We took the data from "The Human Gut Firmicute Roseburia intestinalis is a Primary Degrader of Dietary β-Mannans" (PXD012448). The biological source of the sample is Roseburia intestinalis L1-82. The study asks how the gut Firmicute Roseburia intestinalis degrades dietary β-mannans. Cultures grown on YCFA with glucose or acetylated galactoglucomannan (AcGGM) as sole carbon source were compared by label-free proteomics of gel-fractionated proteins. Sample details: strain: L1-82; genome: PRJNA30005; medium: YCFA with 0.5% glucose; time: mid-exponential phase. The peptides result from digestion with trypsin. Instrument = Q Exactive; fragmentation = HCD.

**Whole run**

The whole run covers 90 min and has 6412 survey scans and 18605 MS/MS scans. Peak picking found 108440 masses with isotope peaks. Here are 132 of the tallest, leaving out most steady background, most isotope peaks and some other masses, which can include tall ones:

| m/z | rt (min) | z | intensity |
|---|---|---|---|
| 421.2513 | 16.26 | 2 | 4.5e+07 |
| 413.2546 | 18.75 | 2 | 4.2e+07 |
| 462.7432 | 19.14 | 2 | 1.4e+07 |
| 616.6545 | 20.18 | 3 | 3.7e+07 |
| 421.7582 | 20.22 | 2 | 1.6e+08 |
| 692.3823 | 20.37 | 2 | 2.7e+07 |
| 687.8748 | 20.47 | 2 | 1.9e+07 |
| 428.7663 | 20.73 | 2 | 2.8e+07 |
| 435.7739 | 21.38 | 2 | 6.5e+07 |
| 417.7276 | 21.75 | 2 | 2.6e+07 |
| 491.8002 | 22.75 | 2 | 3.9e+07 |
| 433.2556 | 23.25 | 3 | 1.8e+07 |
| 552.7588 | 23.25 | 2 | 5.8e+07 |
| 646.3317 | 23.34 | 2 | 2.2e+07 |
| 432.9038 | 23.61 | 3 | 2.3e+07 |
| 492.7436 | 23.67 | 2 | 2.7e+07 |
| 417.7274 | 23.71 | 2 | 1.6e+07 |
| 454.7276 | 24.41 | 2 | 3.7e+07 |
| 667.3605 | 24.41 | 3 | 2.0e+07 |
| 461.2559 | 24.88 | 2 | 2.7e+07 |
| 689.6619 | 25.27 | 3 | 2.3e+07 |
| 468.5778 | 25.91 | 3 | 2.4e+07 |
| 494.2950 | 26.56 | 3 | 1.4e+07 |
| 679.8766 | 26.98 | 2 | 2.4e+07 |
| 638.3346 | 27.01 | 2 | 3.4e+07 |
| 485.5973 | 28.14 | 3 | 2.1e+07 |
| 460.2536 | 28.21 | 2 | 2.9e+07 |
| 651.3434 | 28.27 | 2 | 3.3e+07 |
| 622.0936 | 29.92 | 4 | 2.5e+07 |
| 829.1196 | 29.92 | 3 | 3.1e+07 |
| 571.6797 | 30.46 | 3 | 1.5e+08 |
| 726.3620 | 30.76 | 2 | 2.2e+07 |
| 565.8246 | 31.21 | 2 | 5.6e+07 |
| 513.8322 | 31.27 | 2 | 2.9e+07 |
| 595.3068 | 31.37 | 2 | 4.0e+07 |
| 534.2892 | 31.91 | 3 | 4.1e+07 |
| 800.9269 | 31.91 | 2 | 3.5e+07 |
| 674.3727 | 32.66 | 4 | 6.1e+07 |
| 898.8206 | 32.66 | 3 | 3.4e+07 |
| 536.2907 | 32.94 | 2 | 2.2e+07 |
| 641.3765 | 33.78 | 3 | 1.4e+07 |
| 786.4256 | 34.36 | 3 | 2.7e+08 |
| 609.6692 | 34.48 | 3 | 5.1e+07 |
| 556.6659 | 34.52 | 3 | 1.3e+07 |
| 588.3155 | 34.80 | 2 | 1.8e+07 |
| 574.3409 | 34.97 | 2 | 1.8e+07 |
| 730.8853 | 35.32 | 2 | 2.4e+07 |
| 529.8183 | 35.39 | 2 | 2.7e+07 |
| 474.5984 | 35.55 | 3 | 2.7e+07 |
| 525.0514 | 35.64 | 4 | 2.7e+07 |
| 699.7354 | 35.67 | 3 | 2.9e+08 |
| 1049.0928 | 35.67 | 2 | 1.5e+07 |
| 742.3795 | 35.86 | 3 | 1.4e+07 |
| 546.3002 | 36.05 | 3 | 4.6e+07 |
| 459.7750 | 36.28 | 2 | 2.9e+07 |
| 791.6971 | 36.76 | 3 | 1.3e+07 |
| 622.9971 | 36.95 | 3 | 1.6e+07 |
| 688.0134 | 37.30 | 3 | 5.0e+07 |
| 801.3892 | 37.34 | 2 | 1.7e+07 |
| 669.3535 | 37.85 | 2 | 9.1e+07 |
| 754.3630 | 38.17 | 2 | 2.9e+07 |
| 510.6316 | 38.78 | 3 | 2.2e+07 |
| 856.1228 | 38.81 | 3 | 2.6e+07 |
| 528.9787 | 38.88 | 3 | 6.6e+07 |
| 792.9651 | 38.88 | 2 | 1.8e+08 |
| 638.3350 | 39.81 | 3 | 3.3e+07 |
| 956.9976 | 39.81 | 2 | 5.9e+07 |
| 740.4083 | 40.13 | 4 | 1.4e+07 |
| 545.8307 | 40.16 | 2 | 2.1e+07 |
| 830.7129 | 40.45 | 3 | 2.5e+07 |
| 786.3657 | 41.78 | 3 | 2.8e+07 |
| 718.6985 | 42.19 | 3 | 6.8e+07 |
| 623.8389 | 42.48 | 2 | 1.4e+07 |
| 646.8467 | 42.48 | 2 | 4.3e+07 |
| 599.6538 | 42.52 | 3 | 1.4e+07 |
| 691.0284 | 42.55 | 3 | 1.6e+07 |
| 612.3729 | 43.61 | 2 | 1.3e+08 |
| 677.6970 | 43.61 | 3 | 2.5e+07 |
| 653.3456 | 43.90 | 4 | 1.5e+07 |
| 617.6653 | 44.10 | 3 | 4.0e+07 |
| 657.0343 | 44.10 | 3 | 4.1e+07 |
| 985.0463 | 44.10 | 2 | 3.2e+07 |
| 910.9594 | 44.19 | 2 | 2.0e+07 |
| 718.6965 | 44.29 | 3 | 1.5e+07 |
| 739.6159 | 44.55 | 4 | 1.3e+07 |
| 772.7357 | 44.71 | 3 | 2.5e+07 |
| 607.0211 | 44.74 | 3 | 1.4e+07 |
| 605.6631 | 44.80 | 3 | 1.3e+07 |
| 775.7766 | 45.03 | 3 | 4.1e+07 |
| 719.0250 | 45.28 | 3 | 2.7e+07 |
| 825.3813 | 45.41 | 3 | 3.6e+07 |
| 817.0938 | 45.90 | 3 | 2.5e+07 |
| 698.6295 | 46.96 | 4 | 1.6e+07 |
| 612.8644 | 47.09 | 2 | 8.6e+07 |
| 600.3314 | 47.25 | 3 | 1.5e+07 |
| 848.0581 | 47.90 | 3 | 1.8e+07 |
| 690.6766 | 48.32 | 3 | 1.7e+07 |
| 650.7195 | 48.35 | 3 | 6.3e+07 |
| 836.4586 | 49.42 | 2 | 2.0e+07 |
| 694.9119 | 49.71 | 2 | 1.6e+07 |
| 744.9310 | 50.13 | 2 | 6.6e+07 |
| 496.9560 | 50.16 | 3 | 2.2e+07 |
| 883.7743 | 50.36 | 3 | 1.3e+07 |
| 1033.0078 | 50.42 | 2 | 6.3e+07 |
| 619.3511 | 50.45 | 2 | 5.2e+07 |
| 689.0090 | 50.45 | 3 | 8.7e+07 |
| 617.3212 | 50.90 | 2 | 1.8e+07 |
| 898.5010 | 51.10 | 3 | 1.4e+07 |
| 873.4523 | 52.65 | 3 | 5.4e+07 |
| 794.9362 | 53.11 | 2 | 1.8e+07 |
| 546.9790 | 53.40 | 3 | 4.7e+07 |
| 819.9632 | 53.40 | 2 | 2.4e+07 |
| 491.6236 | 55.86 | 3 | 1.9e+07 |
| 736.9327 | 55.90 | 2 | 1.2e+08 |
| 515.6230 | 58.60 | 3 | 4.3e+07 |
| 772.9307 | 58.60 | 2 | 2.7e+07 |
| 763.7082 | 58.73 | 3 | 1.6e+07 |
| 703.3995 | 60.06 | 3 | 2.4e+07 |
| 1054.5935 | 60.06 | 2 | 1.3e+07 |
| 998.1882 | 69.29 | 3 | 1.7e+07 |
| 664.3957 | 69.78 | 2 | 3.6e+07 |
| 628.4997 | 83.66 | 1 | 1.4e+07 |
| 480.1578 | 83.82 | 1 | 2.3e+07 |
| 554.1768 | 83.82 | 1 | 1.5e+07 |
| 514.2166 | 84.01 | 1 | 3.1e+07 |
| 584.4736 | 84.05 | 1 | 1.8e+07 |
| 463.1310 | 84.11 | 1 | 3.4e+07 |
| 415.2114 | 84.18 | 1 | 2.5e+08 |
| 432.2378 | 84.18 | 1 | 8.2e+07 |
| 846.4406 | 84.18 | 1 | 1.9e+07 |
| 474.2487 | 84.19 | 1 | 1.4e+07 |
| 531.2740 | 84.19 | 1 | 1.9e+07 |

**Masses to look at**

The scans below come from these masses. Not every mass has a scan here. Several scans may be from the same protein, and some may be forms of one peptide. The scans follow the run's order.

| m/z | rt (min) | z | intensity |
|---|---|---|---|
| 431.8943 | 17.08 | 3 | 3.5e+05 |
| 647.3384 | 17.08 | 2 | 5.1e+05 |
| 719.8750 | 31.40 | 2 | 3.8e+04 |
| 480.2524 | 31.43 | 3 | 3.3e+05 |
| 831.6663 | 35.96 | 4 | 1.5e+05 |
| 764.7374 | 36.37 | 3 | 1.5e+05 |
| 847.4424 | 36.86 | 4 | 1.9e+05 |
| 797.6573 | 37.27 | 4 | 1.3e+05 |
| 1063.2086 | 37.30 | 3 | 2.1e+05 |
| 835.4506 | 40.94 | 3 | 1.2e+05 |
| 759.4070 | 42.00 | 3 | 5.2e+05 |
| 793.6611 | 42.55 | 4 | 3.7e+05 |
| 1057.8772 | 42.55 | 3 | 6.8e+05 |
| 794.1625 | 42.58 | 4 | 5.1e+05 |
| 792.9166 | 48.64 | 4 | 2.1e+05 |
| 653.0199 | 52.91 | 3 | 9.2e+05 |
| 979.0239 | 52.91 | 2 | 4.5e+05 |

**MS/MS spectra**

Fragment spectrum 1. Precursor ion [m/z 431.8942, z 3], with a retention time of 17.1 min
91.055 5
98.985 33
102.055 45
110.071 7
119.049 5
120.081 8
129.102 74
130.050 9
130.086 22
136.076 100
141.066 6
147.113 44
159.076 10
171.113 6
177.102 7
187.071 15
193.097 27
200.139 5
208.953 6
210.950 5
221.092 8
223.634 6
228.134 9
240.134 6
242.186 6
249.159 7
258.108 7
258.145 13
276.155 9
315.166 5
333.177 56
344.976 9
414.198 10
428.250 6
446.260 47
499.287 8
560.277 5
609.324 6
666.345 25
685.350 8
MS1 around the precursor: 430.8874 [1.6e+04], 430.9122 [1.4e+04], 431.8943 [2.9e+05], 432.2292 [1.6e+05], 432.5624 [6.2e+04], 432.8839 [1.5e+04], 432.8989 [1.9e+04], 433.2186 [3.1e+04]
Fragment annotation: 102.055 [E immonium], 129.102 [y1-H2O], 130.086 [y1-NH3], 136.076 [Y immonium], 147.113 [y1], 159.076 [int. AD-CO], 171.113 [int. LG], 187.071 [int. AD], 193.097 [int. GY-CO], 200.139 [int. KA], 221.092 [int. GY], 223.634 [y4++], 242.186 [b2], 258.108 [int. ADA], 258.145 [y2-H2O], 276.155 [y2], 315.166 [y3-H2O], 333.177 [y3], 428.250 [b4], 446.260 [y4], 499.287 [b5], 609.324 [y5], 666.345 [y6], 685.350 [b7]
First choice: LKADAEGYLGEK, 99%
Source protein: Chaperone protein DnaK (dnaK, C7GAI2)

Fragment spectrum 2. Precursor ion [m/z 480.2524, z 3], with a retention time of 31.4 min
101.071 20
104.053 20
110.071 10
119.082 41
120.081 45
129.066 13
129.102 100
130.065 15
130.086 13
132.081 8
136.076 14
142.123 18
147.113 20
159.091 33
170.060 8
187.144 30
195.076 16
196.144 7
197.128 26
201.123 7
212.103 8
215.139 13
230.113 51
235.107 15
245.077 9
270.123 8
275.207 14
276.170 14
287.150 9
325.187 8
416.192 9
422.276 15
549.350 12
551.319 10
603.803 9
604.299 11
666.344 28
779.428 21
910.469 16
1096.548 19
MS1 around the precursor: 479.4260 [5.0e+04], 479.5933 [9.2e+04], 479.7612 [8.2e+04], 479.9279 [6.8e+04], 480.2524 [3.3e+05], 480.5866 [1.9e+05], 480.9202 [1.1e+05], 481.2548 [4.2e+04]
Fragment annotation: 101.071 [Q immonium], 104.053 [M immonium], 120.081 [F immonium], 129.102 [y1-H2O], 130.086 [y1-NH3], 147.113 [y1], 159.091 [W immonium], 187.144 [a2], 197.128 [b2-H2O], 212.103 [int. TQ-H2O], 215.139 [b2], 230.113 [int. TQ], 245.077 [int. DE], 275.207 [y2], 276.170 [int. FK], 325.187 [b3-H2O], 416.192 [int. TQW], 422.276 [y3], 551.319 [y4], 603.803 [y9-H2O++], 604.299 [y9-NH3++], 666.344 [y5], 779.428 [y6], 910.469 [y7], 1096.548 [y8]
First choice: ITQWMIDEFKK, 99%
Source protein: Chaperone protein DnaK (dnaK, C7GAI2)

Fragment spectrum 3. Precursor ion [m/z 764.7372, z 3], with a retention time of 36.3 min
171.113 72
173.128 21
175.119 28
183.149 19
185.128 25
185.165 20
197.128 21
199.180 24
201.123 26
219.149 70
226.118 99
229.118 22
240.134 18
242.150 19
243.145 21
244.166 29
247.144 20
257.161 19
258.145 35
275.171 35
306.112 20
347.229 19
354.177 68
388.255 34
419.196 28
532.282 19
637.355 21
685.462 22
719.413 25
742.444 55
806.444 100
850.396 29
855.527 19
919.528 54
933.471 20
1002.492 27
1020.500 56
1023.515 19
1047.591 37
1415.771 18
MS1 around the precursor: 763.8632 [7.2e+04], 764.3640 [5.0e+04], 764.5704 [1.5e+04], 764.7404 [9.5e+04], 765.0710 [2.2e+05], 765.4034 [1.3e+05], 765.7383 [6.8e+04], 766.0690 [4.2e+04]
Fragment annotation: 171.113 [b2], 257.161 [y2-H2O], 258.145 [y2-NH3], 275.171 [y2], 306.112 [int. SAM(ox)], 354.177 [int. PQQ], 388.255 [y3], 419.196 [int. ISAM(ox)], 719.413 [y6], 742.444 [y7-CH4SO], 806.444 [y7], 855.527 [y8-CH4SO], 919.528 [y8], 933.471 [b8], 1002.492 [b9-H2O], 1020.500 [b9], 1047.591 [y9]
First choice: VAIDDKQYSPQQISAM(ox)ILQK, 90%
Source protein: Chaperone protein DnaK (dnaK, C7GAI2)

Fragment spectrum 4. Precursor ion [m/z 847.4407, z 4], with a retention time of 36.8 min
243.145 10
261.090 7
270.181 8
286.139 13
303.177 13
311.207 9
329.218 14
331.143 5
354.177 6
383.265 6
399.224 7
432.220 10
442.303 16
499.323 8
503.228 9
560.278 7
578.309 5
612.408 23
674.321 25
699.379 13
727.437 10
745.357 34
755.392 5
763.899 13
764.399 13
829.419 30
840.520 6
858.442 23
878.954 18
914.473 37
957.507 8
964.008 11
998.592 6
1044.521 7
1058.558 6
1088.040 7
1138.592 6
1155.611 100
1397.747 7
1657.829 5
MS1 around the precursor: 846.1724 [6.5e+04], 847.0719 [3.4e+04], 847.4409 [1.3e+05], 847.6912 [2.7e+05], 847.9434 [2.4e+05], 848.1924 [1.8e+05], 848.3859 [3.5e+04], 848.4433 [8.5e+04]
Fragment annotation: 243.145 [int. GGK], 261.090 [int. ME], 270.181 [int. VAV], 286.139 [int. GID], 303.177 [y3], 311.207 [b3-H2O], 329.218 [b3], 331.143 [int. C(cam)VA], 399.224 [int. IGID], 432.220 [y4], 442.303 [b4], 499.323 [b5], 560.278 [y5], 578.309 [y11++], 612.408 [b6], 674.321 [y6], 699.379 [y14++], 727.437 [b7], 745.357 [y7], 755.392 [y15-NH3++], 763.899 [y15++], 764.399 [y15++ iso1], 829.419 [y16++], 840.520 [b8], 858.442 [y8], 878.954 [y17++], 914.473 [y18++], 957.507 [y9], 964.008 [y19++], 998.592 [b10], 1058.558 [y10], 1138.592 [y11-NH3], 1155.611 [y11], 1397.747 [y14], 1657.829 [y16]
First choice: SKIIGIDLGTTNSC(cam)VAVMEGGKPTVIANQEGAR, 99%
Source protein: Chaperone protein DnaK (dnaK, C7GAI2)

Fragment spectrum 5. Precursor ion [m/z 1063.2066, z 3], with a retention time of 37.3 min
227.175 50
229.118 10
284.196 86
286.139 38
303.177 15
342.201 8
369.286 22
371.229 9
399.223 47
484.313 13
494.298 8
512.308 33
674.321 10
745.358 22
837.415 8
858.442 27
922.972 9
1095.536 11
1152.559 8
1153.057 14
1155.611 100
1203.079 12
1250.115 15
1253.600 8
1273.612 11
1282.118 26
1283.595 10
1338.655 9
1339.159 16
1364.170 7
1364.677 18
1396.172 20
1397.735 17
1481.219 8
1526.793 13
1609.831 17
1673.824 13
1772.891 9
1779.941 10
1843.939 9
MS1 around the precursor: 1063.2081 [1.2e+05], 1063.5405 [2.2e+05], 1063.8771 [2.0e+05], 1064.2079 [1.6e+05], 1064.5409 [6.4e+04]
Compared with scan 4, this peptide measures about 199.14 Da lighter. Shared peaks include that scan's y3, y6, y7, y8 and y11.
Fragment annotation: 227.175 [b2], 229.118 [int. ID], 284.196 [b3], 286.139 [int. GID], 303.177 [y3], 342.201 [int. IDL], 399.223 [int. IGID], 484.313 [a5], 494.298 [b5-H2O], 512.308 [b5], 674.321 [y6], 745.358 [y7], 837.415 [y16++], 858.442 [y8], 1095.536 [y21++], 1152.559 [y22++], 1153.057 [y22++ iso1], 1155.611 [y11], 1203.079 [y23++], 1250.115 [y25-CH4SO++], 1253.600 [y24++], 1273.612 [y25-NH3++], 1282.118 [y25++], 1338.655 [y26++], 1339.159 [y26++ iso1], 1364.170 [y27-CH4SO++], 1364.677 [y27-CH4SO++ iso1], 1396.172 [y27++], 1481.219 [y29++], 1526.793 [y15], 1609.831 [y16-CH4SO], 1673.824 [y16], 1772.891 [y17], 1779.941 [y18-CH4SO], 1843.939 [y18]
First choice: IIGIDLGTTNSC(cam)VAVM(ox)EGGKPTVIANQEGAR, 99%
Source protein: Chaperone protein DnaK (dnaK, C7GAI2)

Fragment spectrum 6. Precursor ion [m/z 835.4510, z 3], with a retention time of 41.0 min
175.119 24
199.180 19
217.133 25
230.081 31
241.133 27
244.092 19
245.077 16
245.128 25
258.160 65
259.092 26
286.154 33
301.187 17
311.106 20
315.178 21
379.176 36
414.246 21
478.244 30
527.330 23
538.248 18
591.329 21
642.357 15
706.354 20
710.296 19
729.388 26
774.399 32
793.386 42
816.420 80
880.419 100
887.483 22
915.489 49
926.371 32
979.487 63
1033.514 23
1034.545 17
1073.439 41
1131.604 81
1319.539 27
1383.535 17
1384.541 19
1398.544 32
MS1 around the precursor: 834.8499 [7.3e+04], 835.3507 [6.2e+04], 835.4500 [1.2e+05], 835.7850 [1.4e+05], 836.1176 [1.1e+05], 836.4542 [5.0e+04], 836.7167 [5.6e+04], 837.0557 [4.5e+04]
Fragment annotation: 301.187 [y3], 774.399 [y8], 887.483 [y9], 1033.514 [b10], 1034.545 [y10], 1131.604 [y11]
First choice: KELSSATTTNINLPFITATAEGPK, 90%
Source protein: Chaperone protein DnaK (dnaK, C7GAI2)

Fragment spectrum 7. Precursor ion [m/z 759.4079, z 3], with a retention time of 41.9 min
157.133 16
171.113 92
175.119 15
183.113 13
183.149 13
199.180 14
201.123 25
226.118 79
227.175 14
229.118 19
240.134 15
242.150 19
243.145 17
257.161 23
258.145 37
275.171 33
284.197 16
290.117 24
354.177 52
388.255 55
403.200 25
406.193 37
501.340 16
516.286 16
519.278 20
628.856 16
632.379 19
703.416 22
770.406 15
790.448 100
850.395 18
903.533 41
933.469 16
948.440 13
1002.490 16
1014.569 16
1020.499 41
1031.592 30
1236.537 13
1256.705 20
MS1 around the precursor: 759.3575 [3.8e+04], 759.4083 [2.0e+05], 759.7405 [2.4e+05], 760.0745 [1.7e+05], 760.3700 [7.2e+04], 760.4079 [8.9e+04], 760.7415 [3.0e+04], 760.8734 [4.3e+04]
Relative to scan 3, the neutral mass is about 15.99 Da lighter. Shared peaks include that scan's b2, b8, b9, y2 and y3. Shifted by that mass: that scan's y6 to 703.416, y7 to 790.448, y8 to 903.533, y9 to 1031.592.
Fragment annotation: 171.113 [b2], 183.113 [int. IS-H2O], 199.180 [int. IL-CO], 201.123 [int. IS], 226.118 [int. PQ], 227.175 [int. IL], 229.118 [int. ID], 242.150 [int. QI], 257.161 [y2-H2O], 258.145 [y2-NH3], 275.171 [y2], 284.197 [b3], 290.117 [int. SAM], 354.177 [int. PQQ], 388.255 [y3], 403.200 [int. ISAM], 501.340 [y4], 628.856 [y11++], 632.379 [y5], 703.416 [y6], 770.406 [b7], 790.448 [y7], 903.533 [y8], 933.469 [b8], 1002.490 [b9-H2O], 1014.569 [y9-NH3], 1020.499 [b9], 1031.592 [y9], 1256.705 [y11]
First choice: VAIDDKQYSPQQISAMILQK, 99%
Source protein: Chaperone protein DnaK (dnaK, C7GAI2)

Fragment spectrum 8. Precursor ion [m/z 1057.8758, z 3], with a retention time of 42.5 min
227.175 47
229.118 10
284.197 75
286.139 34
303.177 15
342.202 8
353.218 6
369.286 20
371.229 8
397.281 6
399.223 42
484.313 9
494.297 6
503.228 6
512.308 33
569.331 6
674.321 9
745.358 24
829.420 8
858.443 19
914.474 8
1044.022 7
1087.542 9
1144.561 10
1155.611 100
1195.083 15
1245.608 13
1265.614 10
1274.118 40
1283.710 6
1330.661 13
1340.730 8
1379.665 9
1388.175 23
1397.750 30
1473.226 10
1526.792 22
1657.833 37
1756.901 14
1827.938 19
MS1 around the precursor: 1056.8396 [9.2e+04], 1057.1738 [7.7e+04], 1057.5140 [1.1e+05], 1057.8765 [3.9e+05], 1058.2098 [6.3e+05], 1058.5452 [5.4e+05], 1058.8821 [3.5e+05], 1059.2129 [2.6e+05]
Against scan 5, this peptide measures about 15.99 Da lighter. Shared peaks include that scan's b3, b5, y3, y6, y7, y8, y11 and y15. Moved by the same mass, divided by the ion's charge: that scan's y16 to 1657.833, y16++ to 829.420, y17 to 1756.901, y18 to 1827.938, y21++ to 1087.542.
Fragment annotation: 227.175 [b2], 229.118 [int. ID], 284.197 [b3], 286.139 [int. GID], 303.177 [y3], 342.202 [int. IDL], 369.286 [a4], 397.281 [b4], 399.223 [int. IGID], 484.313 [a5], 494.297 [b5-H2O], 512.308 [b5], 674.321 [y6], 745.358 [y7], 829.420 [y16++], 858.443 [y8], 914.474 [y18++], 1044.022 [y20++], 1087.542 [y21++], 1144.561 [y22++], 1155.611 [y11], 1195.083 [y23++], 1245.608 [b12], 1265.614 [y25-NH3++], 1274.118 [y25++], 1283.710 [y12], 1330.661 [y26++], 1340.730 [y13], 1379.665 [y27-NH3++], 1388.175 [y27++], 1397.750 [y14], 1473.226 [y29++], 1526.792 [y15], 1657.833 [y16], 1756.901 [y17], 1827.938 [y18]
First choice: IIGIDLGTTNSC(cam)VAVMEGGKPTVIANQEGAR, 99%
Source protein: Chaperone protein DnaK (dnaK, C7GAI2)

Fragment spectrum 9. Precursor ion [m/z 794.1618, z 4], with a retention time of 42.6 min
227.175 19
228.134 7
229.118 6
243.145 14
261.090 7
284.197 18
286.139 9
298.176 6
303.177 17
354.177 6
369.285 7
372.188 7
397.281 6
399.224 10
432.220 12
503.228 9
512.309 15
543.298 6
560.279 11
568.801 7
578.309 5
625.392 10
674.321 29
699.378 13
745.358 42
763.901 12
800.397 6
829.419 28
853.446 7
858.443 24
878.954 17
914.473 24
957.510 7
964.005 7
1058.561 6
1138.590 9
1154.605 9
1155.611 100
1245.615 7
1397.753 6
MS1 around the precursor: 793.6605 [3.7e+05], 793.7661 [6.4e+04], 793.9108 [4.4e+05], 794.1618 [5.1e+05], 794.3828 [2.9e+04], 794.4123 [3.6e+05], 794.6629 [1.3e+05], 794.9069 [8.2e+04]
Fragment annotation: 227.175 [b2], 229.118 [int. ID], 243.145 [int. GGK], 261.090 [int. ME], 284.197 [b3], 286.139 [int. GID], 298.176 [int. PTV], 303.177 [y3], 369.285 [a4], 372.188 [int. EGGK], 397.281 [b4], 399.224 [int. IGID], 432.220 [y4], 512.309 [b5], 560.279 [y5], 578.309 [y11++], 625.392 [b6], 674.321 [y6], 699.378 [y14++], 745.358 [y7], 763.901 [y15++], 829.419 [y16++], 858.443 [y8], 878.954 [y17++], 914.473 [y18++], 957.510 [y9], 964.005 [y19++], 1058.561 [y10], 1138.590 [y11-NH3], 1155.611 [y11], 1245.615 [b12], 1397.753 [y14]
First choice: IIGIDLGTTNSC(cam)VAVMEGGKPTVIANQEGAR as its M+2 isotope, 98%
Source protein: Chaperone protein DnaK (dnaK, C7GAI2)

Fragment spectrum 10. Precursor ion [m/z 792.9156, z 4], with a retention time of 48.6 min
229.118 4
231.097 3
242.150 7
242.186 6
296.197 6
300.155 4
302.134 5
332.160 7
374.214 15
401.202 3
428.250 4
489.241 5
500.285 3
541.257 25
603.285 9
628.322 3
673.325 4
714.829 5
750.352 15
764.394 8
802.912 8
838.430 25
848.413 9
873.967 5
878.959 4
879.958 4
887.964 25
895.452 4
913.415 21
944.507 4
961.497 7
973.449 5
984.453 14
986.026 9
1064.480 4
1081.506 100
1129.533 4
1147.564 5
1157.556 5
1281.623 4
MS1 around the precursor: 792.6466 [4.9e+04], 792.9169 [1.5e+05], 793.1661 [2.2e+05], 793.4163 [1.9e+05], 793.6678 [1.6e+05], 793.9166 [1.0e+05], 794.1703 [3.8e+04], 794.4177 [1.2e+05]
Fragment annotation: 231.097 [int. TE], 242.186 [b2], 296.197 [b3-NH3], 300.155 [int. LGE], 302.134 [int. TEA], 332.160 [int. PAY], 374.214 [y3], 401.202 [int. VTEA], 428.250 [b4], 489.241 [y4], 541.257 [y9++], 603.285 [y5], 750.352 [y6], 802.912 [b15++], 838.430 [b16++], 848.413 [b8], 878.959 [b17-H2O++], 887.964 [b17++], 913.415 [y7], 944.507 [b18++], 961.497 [b9], 984.453 [y8], 986.026 [b19-H2O++], 1064.480 [y9-NH3], 1081.506 [y9], 1147.564 [b11], 1281.623 [y11]
First choice: LKADAEGYLGEKVTEAVITVPAYFNDAQR, 99%
Source protein: Chaperone protein DnaK (dnaK, C7GAI2)

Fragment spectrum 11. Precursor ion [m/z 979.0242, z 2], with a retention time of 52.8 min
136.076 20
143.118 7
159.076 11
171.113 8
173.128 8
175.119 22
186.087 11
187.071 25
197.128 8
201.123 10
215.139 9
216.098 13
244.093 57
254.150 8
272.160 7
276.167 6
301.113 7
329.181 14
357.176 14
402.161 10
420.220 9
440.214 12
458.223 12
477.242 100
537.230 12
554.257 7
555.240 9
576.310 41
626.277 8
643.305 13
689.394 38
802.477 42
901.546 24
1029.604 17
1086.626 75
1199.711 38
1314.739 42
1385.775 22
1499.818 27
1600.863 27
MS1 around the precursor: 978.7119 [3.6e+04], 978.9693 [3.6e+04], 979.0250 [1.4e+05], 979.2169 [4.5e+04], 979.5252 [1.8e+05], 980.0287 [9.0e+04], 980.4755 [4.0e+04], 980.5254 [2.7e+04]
Fragment annotation: 143.118 [int. GL-CO], 159.076 [a2], 171.113 [int. GL], 175.119 [y1], 186.087 [int. NA], 187.071 [b2], 197.128 [int. LT-H2O], 215.139 [int. LT], 216.098 [a3], 244.093 [b3], 254.150 [int. GLT-H2O], 272.160 [int. GLT], 276.167 [y2], 301.113 [int. NAD], 329.181 [a4], 357.176 [b4], 402.161 [int. TNAD], 420.220 [y4], 440.214 [b5-H2O], 458.223 [b5], 477.242 [y5], 554.257 [b6-H2O], 555.240 [b6-NH3], 576.310 [y6], 626.277 [b7-NH3], 643.305 [b7], 689.394 [y7], 802.477 [y8], 901.546 [y9], 1029.604 [y10], 1086.626 [y11], 1199.711 [y12], 1314.739 [y13], 1385.775 [y14], 1499.818 [y15], 1600.863 [y16]
First choice: DAGLTNADLGQVLLVGGSTR, 99%
Source protein: Chaperone protein DnaK (dnaK, C7GAI2)

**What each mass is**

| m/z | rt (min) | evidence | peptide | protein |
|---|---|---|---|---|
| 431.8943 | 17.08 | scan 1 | LKADAEGYLGEK | dnaK |
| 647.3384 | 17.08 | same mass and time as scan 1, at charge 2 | LKADAEGYLGEK | dnaK |
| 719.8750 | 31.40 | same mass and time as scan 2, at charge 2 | ITQWMIDEFKK | dnaK |
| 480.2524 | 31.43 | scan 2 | ITQWMIDEFKK | dnaK |
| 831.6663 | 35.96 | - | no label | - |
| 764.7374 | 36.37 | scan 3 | VAIDDKQYSPQQISAM(ox)ILQK | dnaK |
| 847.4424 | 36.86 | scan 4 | SKIIGIDLGTTNSC(cam)VAVMEGGKPTVIANQEGAR | dnaK |
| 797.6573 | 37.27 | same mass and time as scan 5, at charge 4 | IIGIDLGTTNSC(cam)VAVM(ox)EGGKPTVIANQEGAR | dnaK |
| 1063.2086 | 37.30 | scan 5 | IIGIDLGTTNSC(cam)VAVM(ox)EGGKPTVIANQEGAR | dnaK |
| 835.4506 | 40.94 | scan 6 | KELSSATTTNINLPFITATAEGPK | dnaK |
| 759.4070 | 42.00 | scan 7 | VAIDDKQYSPQQISAMILQK | dnaK |
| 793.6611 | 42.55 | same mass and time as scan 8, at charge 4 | IIGIDLGTTNSC(cam)VAVMEGGKPTVIANQEGAR | dnaK |
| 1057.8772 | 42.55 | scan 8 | IIGIDLGTTNSC(cam)VAVMEGGKPTVIANQEGAR | dnaK |
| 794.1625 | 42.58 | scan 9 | IIGIDLGTTNSC(cam)VAVMEGGKPTVIANQEGAR as its M+2 isotope | dnaK |
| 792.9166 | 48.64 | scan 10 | LKADAEGYLGEKVTEAVITVPAYFNDAQR | dnaK |
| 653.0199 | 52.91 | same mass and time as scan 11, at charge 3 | DAGLTNADLGQVLLVGGSTR | dnaK |
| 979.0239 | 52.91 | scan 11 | DAGLTNADLGQVLLVGGSTR | dnaK |

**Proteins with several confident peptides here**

- Scans 1, 2, 3, 4, 5, 6, 7, 8, 9, 10 and 11: 8 peptides of Chaperone protein DnaK (dnaK, C7GAI2). These scans cover residues 2-34, 79-127, 207-217, 242-265 and 297-316 of its 627 residues.